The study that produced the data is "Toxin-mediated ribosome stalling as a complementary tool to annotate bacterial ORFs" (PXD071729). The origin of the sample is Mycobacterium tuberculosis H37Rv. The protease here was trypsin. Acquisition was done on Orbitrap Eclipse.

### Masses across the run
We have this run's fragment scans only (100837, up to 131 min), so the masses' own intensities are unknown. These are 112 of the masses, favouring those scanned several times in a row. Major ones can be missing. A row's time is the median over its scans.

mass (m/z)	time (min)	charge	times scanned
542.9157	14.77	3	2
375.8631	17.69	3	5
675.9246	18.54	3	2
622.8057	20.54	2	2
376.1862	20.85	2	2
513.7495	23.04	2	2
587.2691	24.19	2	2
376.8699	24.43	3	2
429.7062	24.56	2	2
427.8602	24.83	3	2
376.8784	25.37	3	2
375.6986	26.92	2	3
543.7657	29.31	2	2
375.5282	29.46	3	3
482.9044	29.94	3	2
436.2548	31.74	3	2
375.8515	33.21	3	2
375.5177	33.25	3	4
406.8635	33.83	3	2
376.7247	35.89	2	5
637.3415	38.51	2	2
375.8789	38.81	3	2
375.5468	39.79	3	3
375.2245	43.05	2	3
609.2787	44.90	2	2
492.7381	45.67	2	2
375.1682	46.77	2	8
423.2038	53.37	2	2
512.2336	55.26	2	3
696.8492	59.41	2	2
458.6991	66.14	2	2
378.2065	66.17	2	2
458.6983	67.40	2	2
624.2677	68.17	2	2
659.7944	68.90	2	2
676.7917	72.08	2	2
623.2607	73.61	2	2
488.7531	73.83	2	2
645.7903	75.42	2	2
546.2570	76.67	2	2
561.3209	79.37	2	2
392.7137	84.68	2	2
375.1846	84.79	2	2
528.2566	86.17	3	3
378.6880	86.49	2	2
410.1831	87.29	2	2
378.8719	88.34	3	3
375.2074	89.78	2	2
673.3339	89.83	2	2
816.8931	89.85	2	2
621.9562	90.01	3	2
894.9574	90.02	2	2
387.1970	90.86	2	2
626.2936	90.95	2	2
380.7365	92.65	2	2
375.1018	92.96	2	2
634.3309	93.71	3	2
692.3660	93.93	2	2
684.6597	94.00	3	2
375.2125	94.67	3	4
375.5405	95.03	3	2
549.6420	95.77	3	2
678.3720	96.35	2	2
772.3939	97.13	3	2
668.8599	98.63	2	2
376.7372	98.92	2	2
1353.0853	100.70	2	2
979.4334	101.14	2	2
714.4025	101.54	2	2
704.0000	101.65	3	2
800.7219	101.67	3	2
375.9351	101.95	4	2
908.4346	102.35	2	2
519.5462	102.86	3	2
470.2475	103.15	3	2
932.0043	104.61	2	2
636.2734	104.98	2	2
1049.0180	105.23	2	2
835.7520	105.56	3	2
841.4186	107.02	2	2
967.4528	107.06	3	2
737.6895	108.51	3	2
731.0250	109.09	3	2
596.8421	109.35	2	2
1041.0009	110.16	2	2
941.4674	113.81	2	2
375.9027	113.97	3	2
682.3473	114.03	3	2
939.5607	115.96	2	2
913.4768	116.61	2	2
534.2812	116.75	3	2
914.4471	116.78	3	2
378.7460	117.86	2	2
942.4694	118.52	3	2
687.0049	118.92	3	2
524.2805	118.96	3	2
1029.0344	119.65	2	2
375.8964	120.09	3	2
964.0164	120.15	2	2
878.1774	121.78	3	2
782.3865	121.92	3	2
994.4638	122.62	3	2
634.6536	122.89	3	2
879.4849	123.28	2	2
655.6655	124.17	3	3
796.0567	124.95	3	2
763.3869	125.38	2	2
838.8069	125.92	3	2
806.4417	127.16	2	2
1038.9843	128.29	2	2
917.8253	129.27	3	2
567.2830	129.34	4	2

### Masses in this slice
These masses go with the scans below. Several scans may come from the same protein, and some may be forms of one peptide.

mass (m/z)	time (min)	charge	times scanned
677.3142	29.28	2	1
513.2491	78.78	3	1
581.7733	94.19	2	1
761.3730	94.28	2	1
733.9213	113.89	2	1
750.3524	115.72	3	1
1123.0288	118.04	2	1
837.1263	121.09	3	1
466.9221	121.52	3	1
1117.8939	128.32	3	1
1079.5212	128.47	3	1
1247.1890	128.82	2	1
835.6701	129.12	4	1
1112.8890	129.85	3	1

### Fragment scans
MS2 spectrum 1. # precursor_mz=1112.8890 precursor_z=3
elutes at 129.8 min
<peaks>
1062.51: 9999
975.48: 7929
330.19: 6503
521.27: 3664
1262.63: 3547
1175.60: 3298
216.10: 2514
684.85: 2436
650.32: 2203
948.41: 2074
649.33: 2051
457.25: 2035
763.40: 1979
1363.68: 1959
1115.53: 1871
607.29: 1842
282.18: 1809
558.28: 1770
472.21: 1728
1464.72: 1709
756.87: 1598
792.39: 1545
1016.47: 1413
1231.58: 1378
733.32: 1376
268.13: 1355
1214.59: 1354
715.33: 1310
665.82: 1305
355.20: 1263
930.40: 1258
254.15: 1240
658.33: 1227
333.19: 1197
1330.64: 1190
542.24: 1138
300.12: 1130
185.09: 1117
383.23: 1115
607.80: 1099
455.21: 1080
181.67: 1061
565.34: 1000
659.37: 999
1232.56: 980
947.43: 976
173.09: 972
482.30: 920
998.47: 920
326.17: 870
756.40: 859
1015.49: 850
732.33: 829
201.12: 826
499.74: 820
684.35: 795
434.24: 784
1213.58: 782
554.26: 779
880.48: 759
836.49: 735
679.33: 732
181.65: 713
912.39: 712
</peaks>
Match: SQPSTAN[+0.9840]GGFPSVVVTAVTATTSISPDIESTWK (confidence 85%)
From: 3-oxoacyl-[acyl-carrier-protein] synthase 1 (kasA, P9WQD9)
Matched peaks:
- y2, 333.19
- y3, 434.24
- y4, 521.27
- y5, 650.32
- y6, 763.40
- y8, 975.48
- y9, 1062.51
- y10, 1175.60
- y11, 1262.63
- y12, 1363.68
- y13, 1464.72
- b2, 216.10
- b10, 948.41
- b13, 1231.58
- b14, 1330.64
- b6-H2O, 554.26
- b10-H2O, 930.40
- internal-TA, 173.09
- internal-PS, 185.09
- internal-VT, 201.12
- internal-SPD, 300.12
- internal-PDI, 326.17
- internal-PSVV, 383.23
- internal-PDIE, 455.21
- internal-PSTAN[+0.9840], 472.21
- internal-PSVVV, 482.30

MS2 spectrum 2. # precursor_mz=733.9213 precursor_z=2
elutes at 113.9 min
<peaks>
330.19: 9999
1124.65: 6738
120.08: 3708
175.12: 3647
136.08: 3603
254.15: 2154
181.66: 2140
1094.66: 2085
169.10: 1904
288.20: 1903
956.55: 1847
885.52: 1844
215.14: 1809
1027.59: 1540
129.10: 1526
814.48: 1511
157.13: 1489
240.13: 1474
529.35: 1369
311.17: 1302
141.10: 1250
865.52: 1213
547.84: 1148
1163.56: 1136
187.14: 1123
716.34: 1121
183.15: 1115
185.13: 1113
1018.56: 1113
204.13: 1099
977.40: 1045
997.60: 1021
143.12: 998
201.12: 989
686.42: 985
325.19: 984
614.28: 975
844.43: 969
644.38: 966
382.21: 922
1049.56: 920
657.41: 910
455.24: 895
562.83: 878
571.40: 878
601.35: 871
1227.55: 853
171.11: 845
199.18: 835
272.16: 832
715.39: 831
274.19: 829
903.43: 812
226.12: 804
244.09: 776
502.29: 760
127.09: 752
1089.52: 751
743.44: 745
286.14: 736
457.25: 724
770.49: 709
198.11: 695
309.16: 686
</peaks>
Match: ALSAPAAAAVDAVIAR (confidence 99%)
From: Uncharacterized protein (Rv1868, P95147)
Matched peaks:
- y1, 175.12
- y5, 529.35
- y6, 644.38
- y7, 743.44
- y8, 814.48
- y9, 885.52
- y10, 956.55
- y11, 1027.59
- y12, 1124.65
- y12++, 562.83
- b2, 185.13
- b3, 272.16
- b3-H2O, 254.15
- b4-H2O, 325.19
- a2, 157.13
- internal-APA, 240.13
- internal-APAA, 311.17
- internal-PAAAA, 382.21

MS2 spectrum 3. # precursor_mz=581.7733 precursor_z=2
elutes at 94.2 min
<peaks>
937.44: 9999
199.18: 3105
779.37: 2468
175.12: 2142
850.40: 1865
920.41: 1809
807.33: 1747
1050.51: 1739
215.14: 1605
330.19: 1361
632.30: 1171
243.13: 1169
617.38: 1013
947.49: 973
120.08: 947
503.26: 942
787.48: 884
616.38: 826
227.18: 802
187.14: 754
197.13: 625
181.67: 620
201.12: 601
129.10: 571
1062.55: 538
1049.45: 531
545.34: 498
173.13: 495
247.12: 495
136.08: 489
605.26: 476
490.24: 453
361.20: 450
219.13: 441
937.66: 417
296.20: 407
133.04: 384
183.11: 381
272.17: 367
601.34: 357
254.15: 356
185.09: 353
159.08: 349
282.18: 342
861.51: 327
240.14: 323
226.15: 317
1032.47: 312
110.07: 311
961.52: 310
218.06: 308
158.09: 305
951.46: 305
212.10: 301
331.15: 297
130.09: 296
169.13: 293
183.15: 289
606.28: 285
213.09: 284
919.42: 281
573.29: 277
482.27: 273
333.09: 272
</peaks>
Match: LELSDDEWR (confidence 99%)
From: peptide-methionine (R)-S-oxide reductase (msrB, I6YA00)
Matched peaks:
- y1, 175.12
- y2, 361.20
- y3, 490.24
- y4, 605.26
- y6, 807.33
- y7, 920.41
- y8, 1049.45
- b2, 243.13
- y1-NH3, 158.09
- a2, 215.14
Another precursor seems to contribute: ILSAFEQAER [z=2] - b2 227.18, y4 503.26, y6 779.37, y7 850.40, y8 937.44, y9 1050.51

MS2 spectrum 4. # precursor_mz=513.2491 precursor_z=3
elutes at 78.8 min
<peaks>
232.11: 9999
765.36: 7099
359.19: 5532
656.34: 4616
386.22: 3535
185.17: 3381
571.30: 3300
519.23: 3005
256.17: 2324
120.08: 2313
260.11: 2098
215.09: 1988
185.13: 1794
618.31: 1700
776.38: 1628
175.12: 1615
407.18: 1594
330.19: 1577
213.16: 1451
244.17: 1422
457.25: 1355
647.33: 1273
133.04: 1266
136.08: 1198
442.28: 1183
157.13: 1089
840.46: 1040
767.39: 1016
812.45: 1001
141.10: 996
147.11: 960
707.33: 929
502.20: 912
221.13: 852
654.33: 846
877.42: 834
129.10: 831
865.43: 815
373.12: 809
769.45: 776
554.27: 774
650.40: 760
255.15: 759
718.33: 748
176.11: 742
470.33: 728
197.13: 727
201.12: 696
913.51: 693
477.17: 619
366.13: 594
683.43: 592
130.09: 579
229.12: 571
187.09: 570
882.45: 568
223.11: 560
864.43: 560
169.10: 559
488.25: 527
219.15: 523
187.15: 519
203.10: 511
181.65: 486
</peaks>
Match: IVESYDLM[+15.9949]NAGGPR (confidence 99%)
From: 3-oxoacyl-[acyl-carrier-protein] synthase 1 (kasA, P9WQD9)
Matched peaks:
- y1, 175.12
- y4, 386.22
- y5, 457.25
- y6, 571.30
- y7, 718.33
- b2, 213.16
- b6, 707.33
- y2-NH3, 255.15
- y6-NH3, 554.27
- y7-CH4SO, 654.33
- y9-CH4SO, 882.45
- a2, 185.17
- imm Y, 136.08
Another precursor seems to contribute: C[+57.0215]VFVC[+57.0215]PDK [z=2] - y1 147.11, b2 260.11, y3 359.19, b3 407.18, y4 519.23, y6 765.36, y7 864.43

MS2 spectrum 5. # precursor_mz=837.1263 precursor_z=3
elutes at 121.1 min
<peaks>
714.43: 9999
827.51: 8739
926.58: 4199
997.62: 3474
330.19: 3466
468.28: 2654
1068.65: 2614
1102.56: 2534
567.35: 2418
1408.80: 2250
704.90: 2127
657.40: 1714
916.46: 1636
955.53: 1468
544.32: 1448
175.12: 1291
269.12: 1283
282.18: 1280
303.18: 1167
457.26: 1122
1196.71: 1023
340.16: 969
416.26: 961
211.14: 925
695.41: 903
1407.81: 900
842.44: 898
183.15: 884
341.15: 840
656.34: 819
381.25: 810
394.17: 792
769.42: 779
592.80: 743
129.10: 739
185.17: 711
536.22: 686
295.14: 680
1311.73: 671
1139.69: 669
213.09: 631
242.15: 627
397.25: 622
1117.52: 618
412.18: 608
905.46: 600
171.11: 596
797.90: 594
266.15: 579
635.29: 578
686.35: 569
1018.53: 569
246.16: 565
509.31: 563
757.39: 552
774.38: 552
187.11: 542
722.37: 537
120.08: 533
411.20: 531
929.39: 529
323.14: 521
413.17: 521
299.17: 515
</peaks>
Match: VSPLAVQM[+15.9949]IM[+15.9949]PNGAAAVIGLQLGAR (confidence 99%)
From: 3-oxoacyl-[acyl-carrier-protein] synthase 1 (kasA, P9WQD9)
Matched peaks:
- y1, 175.12
- y2, 246.16
- y3, 303.18
- y4, 416.26
- y5, 544.32
- y6, 657.40
- y7, 714.43
- y8, 827.51
- y9, 926.58
- y10, 997.62
- y11, 1068.65
- y12, 1139.69
- y13, 1196.71
- y15, 1407.81
- b2, 187.11
- b4, 397.25
- b5, 468.28
- b6, 567.35
- b7, 695.41
- b8, 842.44
- b9, 955.53
- b10, 1102.56
- y16-NH3++, 769.42
- b3-H2O, 266.15
- internal-AV, 171.11
- internal-PL-CO, 183.15
- internal-PL, 211.14
- internal-LQ, 242.15
- internal-PNG, 269.12
- internal-PLA, 282.18
- internal-AVQ, 299.17
- internal-PNGA, 340.16
- internal-PLAV, 381.25
- internal-PNGAA, 411.20
- internal-PLAVQ, 509.31
- internal-QM[+15.9949]IM[+15.9949], 536.22
- internal-PLAVQM[+15.9949], 656.34

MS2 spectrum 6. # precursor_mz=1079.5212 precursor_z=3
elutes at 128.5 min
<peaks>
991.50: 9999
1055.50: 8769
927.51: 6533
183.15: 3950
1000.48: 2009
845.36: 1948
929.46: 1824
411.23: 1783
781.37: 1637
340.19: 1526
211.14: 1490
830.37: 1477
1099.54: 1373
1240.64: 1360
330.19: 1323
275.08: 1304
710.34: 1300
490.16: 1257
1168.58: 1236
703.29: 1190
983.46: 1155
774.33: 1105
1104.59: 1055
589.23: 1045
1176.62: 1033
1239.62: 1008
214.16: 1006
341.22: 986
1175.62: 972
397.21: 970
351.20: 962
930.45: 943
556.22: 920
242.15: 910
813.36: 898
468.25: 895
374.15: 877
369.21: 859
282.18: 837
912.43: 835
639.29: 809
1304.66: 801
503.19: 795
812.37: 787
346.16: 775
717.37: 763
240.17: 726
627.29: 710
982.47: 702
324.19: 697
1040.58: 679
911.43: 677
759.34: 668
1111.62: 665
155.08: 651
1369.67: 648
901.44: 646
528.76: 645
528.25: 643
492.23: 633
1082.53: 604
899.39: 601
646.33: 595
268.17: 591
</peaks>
Match: QIVMGDADVAVC[+57.0215]GGVEGPIEALPIAAFSM[+15.9949]M[+15.9949]R (confidence 90%)
From: 3-oxoacyl-[acyl-carrier-protein] synthase 1 (kasA, P9WQD9)
Matched peaks:
- y4, 556.22
- y5, 703.29
- y6, 774.33
- y7, 845.36
- y9, 1055.50
- y9++, 528.25
- y10, 1168.58
- y11, 1239.62
- b2, 242.15
- b3, 341.22
- b8, 830.37
- b10, 1000.48
- b11, 1099.54
- y4-CH4SO, 492.23
- y5-CH4SO, 639.29
- y7-CH4SO, 781.37
- y9-CH4SO, 991.50
- y10-CH4SO, 1104.59
- y11-CH4SO, 1175.62
- b3-NH3, 324.19
- b6-NH3, 627.29
- b8-H2O, 812.37
- b8-NH3, 813.36
- b9-H2O, 911.43
- b9-NH3, 912.43
- b10-H2O, 982.47
- b10-NH3, 983.46
- b11-NH3, 1082.53
- a2, 214.16
- internal-GPI, 268.17
- internal-C[+57.0215]GG, 275.08
- internal-ALP, 282.18
- internal-PIE, 340.19
- internal-VC[+57.0215]GG, 374.15
- internal-EGPI, 397.21
- internal-PIEA, 411.23
- y9++ M+1, 528.76
- y11-CH4SO M+1, 1176.62

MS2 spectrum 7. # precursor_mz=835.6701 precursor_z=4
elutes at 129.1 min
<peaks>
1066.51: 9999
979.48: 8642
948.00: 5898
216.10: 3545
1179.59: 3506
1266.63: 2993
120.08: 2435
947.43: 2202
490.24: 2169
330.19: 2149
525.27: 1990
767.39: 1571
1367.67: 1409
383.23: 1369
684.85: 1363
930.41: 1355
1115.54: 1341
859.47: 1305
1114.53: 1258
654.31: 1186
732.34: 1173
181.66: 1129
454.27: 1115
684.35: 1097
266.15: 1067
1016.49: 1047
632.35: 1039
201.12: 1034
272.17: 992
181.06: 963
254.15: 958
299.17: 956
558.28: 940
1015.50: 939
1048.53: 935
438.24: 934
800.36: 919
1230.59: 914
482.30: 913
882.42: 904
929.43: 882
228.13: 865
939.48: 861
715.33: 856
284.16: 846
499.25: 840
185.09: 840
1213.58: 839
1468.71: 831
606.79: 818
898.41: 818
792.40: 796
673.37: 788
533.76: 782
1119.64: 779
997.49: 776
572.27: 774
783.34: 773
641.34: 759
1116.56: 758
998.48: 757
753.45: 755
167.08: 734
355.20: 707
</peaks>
Match: SQPSTANGGFPSVVVTAVTATTSISPDIESTW[+3.9949]K (confidence 85%)
From: 3-oxoacyl-[acyl-carrier-protein] synthase 1 (kasA, P9WQD9)
Matched peaks:
- y3, 438.24
- y4, 525.27
- y5, 654.31
- y6, 767.39
- y7, 882.42
- y8, 979.48
- y8++, 490.24
- y9, 1066.51
- y9++, 533.76
- y10, 1179.59
- y11, 1266.63
- y12, 1367.67
- y13, 1468.71
- b2, 216.10
- b6, 572.27
- b9, 800.36
- b10, 947.43
- b13, 1230.59
- b9-NH3, 783.34
- b10-NH3, 930.41
- internal-PS-H2O, 167.08
- internal-PS, 185.09
- internal-VT, 201.12
- internal-PSV-H2O, 266.15
- internal-PSV, 284.16
- internal-PSVV, 383.23
- internal-PSVVV, 482.30
- imm F, 120.08

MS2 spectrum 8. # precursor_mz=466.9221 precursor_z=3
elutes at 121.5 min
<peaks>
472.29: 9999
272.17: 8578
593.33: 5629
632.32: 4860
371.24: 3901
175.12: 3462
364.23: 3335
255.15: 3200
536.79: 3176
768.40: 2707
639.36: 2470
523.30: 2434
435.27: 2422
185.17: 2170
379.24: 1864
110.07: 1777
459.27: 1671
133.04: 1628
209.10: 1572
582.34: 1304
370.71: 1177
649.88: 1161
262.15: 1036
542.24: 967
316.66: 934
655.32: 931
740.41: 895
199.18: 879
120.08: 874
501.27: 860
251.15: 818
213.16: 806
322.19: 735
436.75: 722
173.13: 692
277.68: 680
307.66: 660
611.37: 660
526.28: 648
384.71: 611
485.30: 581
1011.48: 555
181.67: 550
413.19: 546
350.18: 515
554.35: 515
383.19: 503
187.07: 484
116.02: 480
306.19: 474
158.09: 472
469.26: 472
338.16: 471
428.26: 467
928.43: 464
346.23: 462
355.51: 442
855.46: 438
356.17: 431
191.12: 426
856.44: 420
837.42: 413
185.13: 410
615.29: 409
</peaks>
Match: FGHGVVTELGAGVR (confidence 60%)
From: Type-5 uracil-DNA glycosylase (udgB, P9WM53), if the peptide is right
Matched peaks:
- y1, 175.12
- y5, 459.27
- y1-NH3, 158.09
- imm H, 110.07
- imm F, 120.08
Another precursor seems to contribute: LLHAFGEC[+57.0215]TVPR [z=3] - y2 272.17, b3 364.23, y3 371.24, b4 435.27, y4 472.29, b5 582.34, y5 632.32, b6 639.36, b7 768.40, b8 928.43

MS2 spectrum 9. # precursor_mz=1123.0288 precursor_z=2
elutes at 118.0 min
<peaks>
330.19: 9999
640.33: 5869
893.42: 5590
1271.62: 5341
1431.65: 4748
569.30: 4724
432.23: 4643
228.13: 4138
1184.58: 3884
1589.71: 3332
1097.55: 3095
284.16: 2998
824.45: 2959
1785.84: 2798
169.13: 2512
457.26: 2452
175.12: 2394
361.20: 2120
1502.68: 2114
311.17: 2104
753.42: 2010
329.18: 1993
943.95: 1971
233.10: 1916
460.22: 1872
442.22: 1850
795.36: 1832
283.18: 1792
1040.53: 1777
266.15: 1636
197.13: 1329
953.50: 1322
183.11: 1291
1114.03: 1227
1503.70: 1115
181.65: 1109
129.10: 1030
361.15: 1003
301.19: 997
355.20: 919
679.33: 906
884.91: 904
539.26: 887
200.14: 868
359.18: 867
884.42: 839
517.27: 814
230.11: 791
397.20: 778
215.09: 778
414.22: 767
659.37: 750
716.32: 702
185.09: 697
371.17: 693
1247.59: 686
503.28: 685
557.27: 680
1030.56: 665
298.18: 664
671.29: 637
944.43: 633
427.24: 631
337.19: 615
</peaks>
Match: AGVMTPVSAC[+57.0215]SSGSEAIAHAWR (confidence 99%)
From: 3-oxoacyl-[acyl-carrier-protein] synthase 1 (kasA, P9WQD9)
Matched peaks:
- y1, 175.12
- y2, 361.20
- y3, 432.23
- y4, 569.30
- y5, 640.33
- y6, 753.42
- y7, 824.45
- y8, 953.50
- y9, 1040.53
- y10, 1097.55
- y11, 1184.58
- y12, 1271.62
- y13, 1431.65
- y13++, 716.32
- y14, 1502.68
- y15, 1589.71
- y15++, 795.36
- y17, 1785.84
- y17++, 893.42
- y18++, 943.95
- b3, 228.13
- b4, 359.18
- b5, 460.22
- b6, 557.27
- y17-H2O++, 884.42
- y17-NH3++, 884.91
- b5-H2O, 442.22
- b6-H2O, 539.26
- a3, 200.14
- p-H2O++, 1114.03
- internal-PV-CO, 169.13
- internal-PV, 197.13
- internal-MT-H2O, 215.09
- internal-MT, 233.10
- internal-PVS-H2O, 266.15
- internal-PVS, 284.16
- internal-TPV, 298.18
- internal-PVSA, 355.20

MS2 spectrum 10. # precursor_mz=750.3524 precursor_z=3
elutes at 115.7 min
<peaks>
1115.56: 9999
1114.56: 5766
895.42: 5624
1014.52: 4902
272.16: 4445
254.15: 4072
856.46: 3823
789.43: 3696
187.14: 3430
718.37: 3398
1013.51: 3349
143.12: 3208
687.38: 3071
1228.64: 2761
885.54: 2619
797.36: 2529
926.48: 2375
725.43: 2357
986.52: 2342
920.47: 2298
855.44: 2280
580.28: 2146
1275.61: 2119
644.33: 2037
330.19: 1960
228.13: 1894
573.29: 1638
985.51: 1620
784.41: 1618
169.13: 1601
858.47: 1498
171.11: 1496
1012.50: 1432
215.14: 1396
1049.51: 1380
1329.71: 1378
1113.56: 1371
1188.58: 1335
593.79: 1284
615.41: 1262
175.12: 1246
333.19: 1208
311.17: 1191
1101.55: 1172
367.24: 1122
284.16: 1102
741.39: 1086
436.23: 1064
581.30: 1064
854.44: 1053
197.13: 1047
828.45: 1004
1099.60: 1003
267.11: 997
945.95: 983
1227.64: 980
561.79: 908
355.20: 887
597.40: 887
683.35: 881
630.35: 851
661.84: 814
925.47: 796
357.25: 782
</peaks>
Relative to scan 9, the neutral mass is about 3.99 Da heavier. Recurring here: that scan's b3 and y1. Shifted by that mass: scan 9's y3 to 436.23, y4 to 573.29, y5 to 644.33, y7 to 828.45, y10 to 1101.55.
Match: AGVMTPVSAC[+57.0215]SSGSEAIAHAW[+3.9949]R (confidence 85%)
From: 3-oxoacyl-[acyl-carrier-protein] synthase 1 (kasA, P9WQD9)
Matched peaks:
- y1, 175.12
- y3, 436.23
- y4, 573.29
- y5, 644.33
- y7, 828.45
- y10, 1101.55
- y11, 1188.58
- y12, 1275.61
- y15++, 797.36
- y17++, 895.42
- y18++, 945.95
- b3, 228.13

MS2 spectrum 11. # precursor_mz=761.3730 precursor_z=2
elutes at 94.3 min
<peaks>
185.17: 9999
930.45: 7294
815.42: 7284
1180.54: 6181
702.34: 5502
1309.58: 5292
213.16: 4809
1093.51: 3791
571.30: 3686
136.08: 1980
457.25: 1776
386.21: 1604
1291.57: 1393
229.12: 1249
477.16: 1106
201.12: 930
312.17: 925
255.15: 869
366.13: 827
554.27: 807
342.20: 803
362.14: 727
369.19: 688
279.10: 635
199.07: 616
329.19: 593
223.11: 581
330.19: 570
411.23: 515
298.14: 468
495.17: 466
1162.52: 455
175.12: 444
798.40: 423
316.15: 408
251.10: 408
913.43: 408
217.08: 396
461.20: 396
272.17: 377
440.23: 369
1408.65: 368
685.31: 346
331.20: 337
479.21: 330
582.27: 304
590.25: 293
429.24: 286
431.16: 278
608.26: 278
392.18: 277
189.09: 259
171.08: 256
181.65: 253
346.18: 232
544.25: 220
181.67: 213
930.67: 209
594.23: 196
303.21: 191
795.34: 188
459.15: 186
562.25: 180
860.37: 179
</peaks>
Compared with scan 4, the neutral mass is about 15.99 Da lighter. The peaks in common include scan 4's b2, y1, y4, y5 and y6. Shifted by that mass: scan 4's y7 to 702.34.
Match: IVESYDLMNAGGPR (confidence 99%)
From: 3-oxoacyl-[acyl-carrier-protein] synthase 1 (kasA, P9WQD9)
Matched peaks:
- y1, 175.12
- y2, 272.17
- y3, 329.19
- y4, 386.21
- y5, 457.25
- y6, 571.30
- y7, 702.34
- y8, 815.42
- y9, 930.45
- y10, 1093.51
- y11, 1180.54
- y12, 1309.58
- y13, 1408.65
- b2, 213.16
- b3, 342.20
- b4, 429.24
- y2-NH3, 255.15
- y3-NH3, 312.17
- y4-NH3, 369.19
- y5-NH3, 440.23
- y6-NH3, 554.27
- y7-NH3, 685.31
- y8-NH3, 798.40
- y9-NH3, 913.43
- y11-H2O, 1162.52
- y11-NH3++, 582.27
- y12-H2O, 1291.57
- b4-H2O, 411.23
- a2, 185.17
- internal-ES-CO, 189.09
- internal-ES-H2O, 199.07
- internal-VE-CO, 201.12
- internal-ES, 217.08
- internal-SY-CO, 223.11
- internal-VE, 229.12
- internal-SY, 251.10
- internal-YD, 279.10
- internal-VES-H2O, 298.14
- internal-VES, 316.15
- internal-SYD, 366.13
- internal-YDL, 392.18
- internal-VESY, 479.21
- internal-ESYD, 495.17
- imm Y, 136.08

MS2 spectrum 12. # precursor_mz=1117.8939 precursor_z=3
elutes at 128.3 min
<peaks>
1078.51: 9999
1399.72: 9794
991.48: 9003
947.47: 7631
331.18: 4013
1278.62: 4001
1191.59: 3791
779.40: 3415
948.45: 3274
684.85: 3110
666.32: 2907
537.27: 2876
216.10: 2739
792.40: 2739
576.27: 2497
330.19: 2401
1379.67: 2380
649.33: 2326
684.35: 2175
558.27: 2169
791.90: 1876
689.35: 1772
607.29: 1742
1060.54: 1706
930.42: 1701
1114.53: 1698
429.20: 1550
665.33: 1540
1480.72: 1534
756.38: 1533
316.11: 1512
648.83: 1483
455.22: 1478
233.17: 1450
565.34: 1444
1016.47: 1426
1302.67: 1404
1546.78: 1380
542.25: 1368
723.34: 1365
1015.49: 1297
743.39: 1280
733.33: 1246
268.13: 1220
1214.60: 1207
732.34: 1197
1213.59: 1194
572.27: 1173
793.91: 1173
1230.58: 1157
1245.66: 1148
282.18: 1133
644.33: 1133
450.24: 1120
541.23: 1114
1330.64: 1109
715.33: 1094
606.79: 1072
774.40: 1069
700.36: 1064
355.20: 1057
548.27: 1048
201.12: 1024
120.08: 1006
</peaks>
Match: SQPSTANGGFPSVVVTAVTATTSISPDIESTW[+15.9949]K (confidence 40%)
From: 3-oxoacyl-[acyl-carrier-protein] synthase 1 (kasA, P9WQD9), if the peptide is right
Matched peaks:
- y3, 450.24
- y4, 537.27
- y5, 666.32
- y6, 779.40
- y8, 991.48
- y9, 1078.51
- y10, 1191.59
- y11, 1278.62
- y12, 1379.67
- y13, 1480.72
- b2, 216.10
- b6, 572.27
- b13, 1230.58
- y2-H2O, 331.18
- internal-PDIE, 455.22
- imm F, 120.08

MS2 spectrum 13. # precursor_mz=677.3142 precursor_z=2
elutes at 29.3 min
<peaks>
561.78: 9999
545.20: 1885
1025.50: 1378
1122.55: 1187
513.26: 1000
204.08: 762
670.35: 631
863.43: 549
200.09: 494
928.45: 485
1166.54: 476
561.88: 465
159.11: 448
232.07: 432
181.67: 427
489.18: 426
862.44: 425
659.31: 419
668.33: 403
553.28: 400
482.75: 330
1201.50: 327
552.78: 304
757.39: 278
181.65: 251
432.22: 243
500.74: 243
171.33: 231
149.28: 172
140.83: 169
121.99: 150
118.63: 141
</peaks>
Match: C[+57.0215]APPGNSPTPAER (confidence 90%)
From: Type-5 uracil-DNA glycosylase (udgB, P9WM53)
Matched peaks:
- y6, 670.35
- y7, 757.39
- y9, 928.45
- y10, 1025.50
- y10++, 513.26
- y11, 1122.55
- y11++, 561.78
- b2, 232.07
- y11-H2O++, 552.78
- y11-NH3++, 553.28
- a2, 204.08

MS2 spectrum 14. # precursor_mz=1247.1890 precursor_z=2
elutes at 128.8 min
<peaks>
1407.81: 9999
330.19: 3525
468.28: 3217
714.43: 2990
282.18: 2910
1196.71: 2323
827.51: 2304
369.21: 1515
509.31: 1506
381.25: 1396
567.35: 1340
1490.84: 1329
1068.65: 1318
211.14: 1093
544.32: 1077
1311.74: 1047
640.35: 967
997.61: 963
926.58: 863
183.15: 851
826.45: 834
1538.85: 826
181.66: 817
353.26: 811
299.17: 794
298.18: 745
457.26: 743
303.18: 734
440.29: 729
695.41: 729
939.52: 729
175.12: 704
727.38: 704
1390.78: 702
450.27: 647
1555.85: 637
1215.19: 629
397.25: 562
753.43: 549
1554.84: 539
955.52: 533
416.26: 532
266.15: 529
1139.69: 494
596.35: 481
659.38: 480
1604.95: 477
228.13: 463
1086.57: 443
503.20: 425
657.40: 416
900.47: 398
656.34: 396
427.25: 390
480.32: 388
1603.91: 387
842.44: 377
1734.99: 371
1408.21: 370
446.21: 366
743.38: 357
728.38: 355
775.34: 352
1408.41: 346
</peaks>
Compared with scan 5, this peptide measures about 15.99 Da lighter. Shared peaks include scan 5's y7, y8, y9, y10, y11, y12, y13 and y15. Moved by the same mass: that scan's b10 to 1086.57.
Match: VSPLAVQM[+15.9949]IMPNGAAAVIGLQLGAR (confidence 70%) or VSPLAVQMIM[+15.9949]PNGAAAVIGLQLGAR (confidence 25%)
The site of the modification is ambiguous.
From: 3-oxoacyl-[acyl-carrier-protein] synthase 1 (kasA, P9WQD9)
Matched peaks (best match):
- y1, 175.12
- y3, 303.18
- y4, 416.26
- y5, 544.32
- y6, 657.40
- y7, 714.43
- y8, 827.51
- y9, 926.58
- y10, 997.61
- y11, 1068.65
- y12, 1139.69
- y13, 1196.71
- y15, 1407.81
- y16, 1538.85
- b4, 397.25
- b5, 468.28
- b6, 567.35
- b7, 695.41
- b8, 842.44
- b9, 955.52
- b10, 1086.57
- y15-NH3, 1390.78
- b3-H2O, 266.15
- b5-H2O, 450.27
- a5, 440.29
- p-CH4SO++, 1215.19
- internal-PL-CO, 183.15
- internal-PL, 211.14
- internal-VQ, 228.13
- internal-PLA, 282.18
- internal-SPL, 298.18
- internal-AVQ, 299.17
- internal-SPLA, 369.21
- internal-PLAV, 381.25
- internal-AVQM[+15.9949], 446.21
- internal-PLAVQ, 509.31
- internal-PLAVQM[+15.9949], 656.34

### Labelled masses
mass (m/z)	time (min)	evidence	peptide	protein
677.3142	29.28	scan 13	C[+57.0215]APPGNSPTPAER	udgB
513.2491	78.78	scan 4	IVESYDLM[+15.9949]NAGGPR	kasA
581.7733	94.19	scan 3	LELSDDEWR	msrB
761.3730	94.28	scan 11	IVESYDLMNAGGPR	kasA
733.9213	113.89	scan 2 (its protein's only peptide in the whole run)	ALSAPAAAAVDAVIAR	Uncharacterized protein (P95147) (rests on one peptide)
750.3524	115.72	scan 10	AGVMTPVSAC[+57.0215]SSGSEAIAHAW[+3.9949]R	kasA
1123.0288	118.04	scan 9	AGVMTPVSAC[+57.0215]SSGSEAIAHAWR	kasA
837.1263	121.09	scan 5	VSPLAVQM[+15.9949]IM[+15.9949]PNGAAAVIGLQLGAR	kasA
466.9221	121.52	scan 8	FGHGVVTELGAGVR (uncertain)	udgB, if the peptide is right
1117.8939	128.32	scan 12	SQPSTANGGFPSVVVTAVTATTSISPDIESTW[+15.9949]K (only a guess)	kasA, if the peptide is right
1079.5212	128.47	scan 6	QIVMGDADVAVC[+57.0215]GGVEGPIEALPIAAFSM[+15.9949]M[+15.9949]R	kasA
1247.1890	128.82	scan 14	VSPLAVQM[+15.9949]IMPNGAAAVIGLQLGAR (site uncertain)	kasA
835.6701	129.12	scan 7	SQPSTANGGFPSVVVTAVTATTSISPDIESTW[+3.9949]K	kasA
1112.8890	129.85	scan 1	SQPSTAN[+0.9840]GGFPSVVVTAVTATTSISPDIESTWK	kasA

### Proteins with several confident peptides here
- Scans 1, 4, 5, 6, 7, 9, 10, 11 and 14: 5 peptides of 3-oxoacyl-[acyl-carrier-protein] synthase 1 (kasA, P9WQD9). These scans cover residues 2-34, 122-135 and 137-214 of its 416 residues. Scan 12 may belong here too.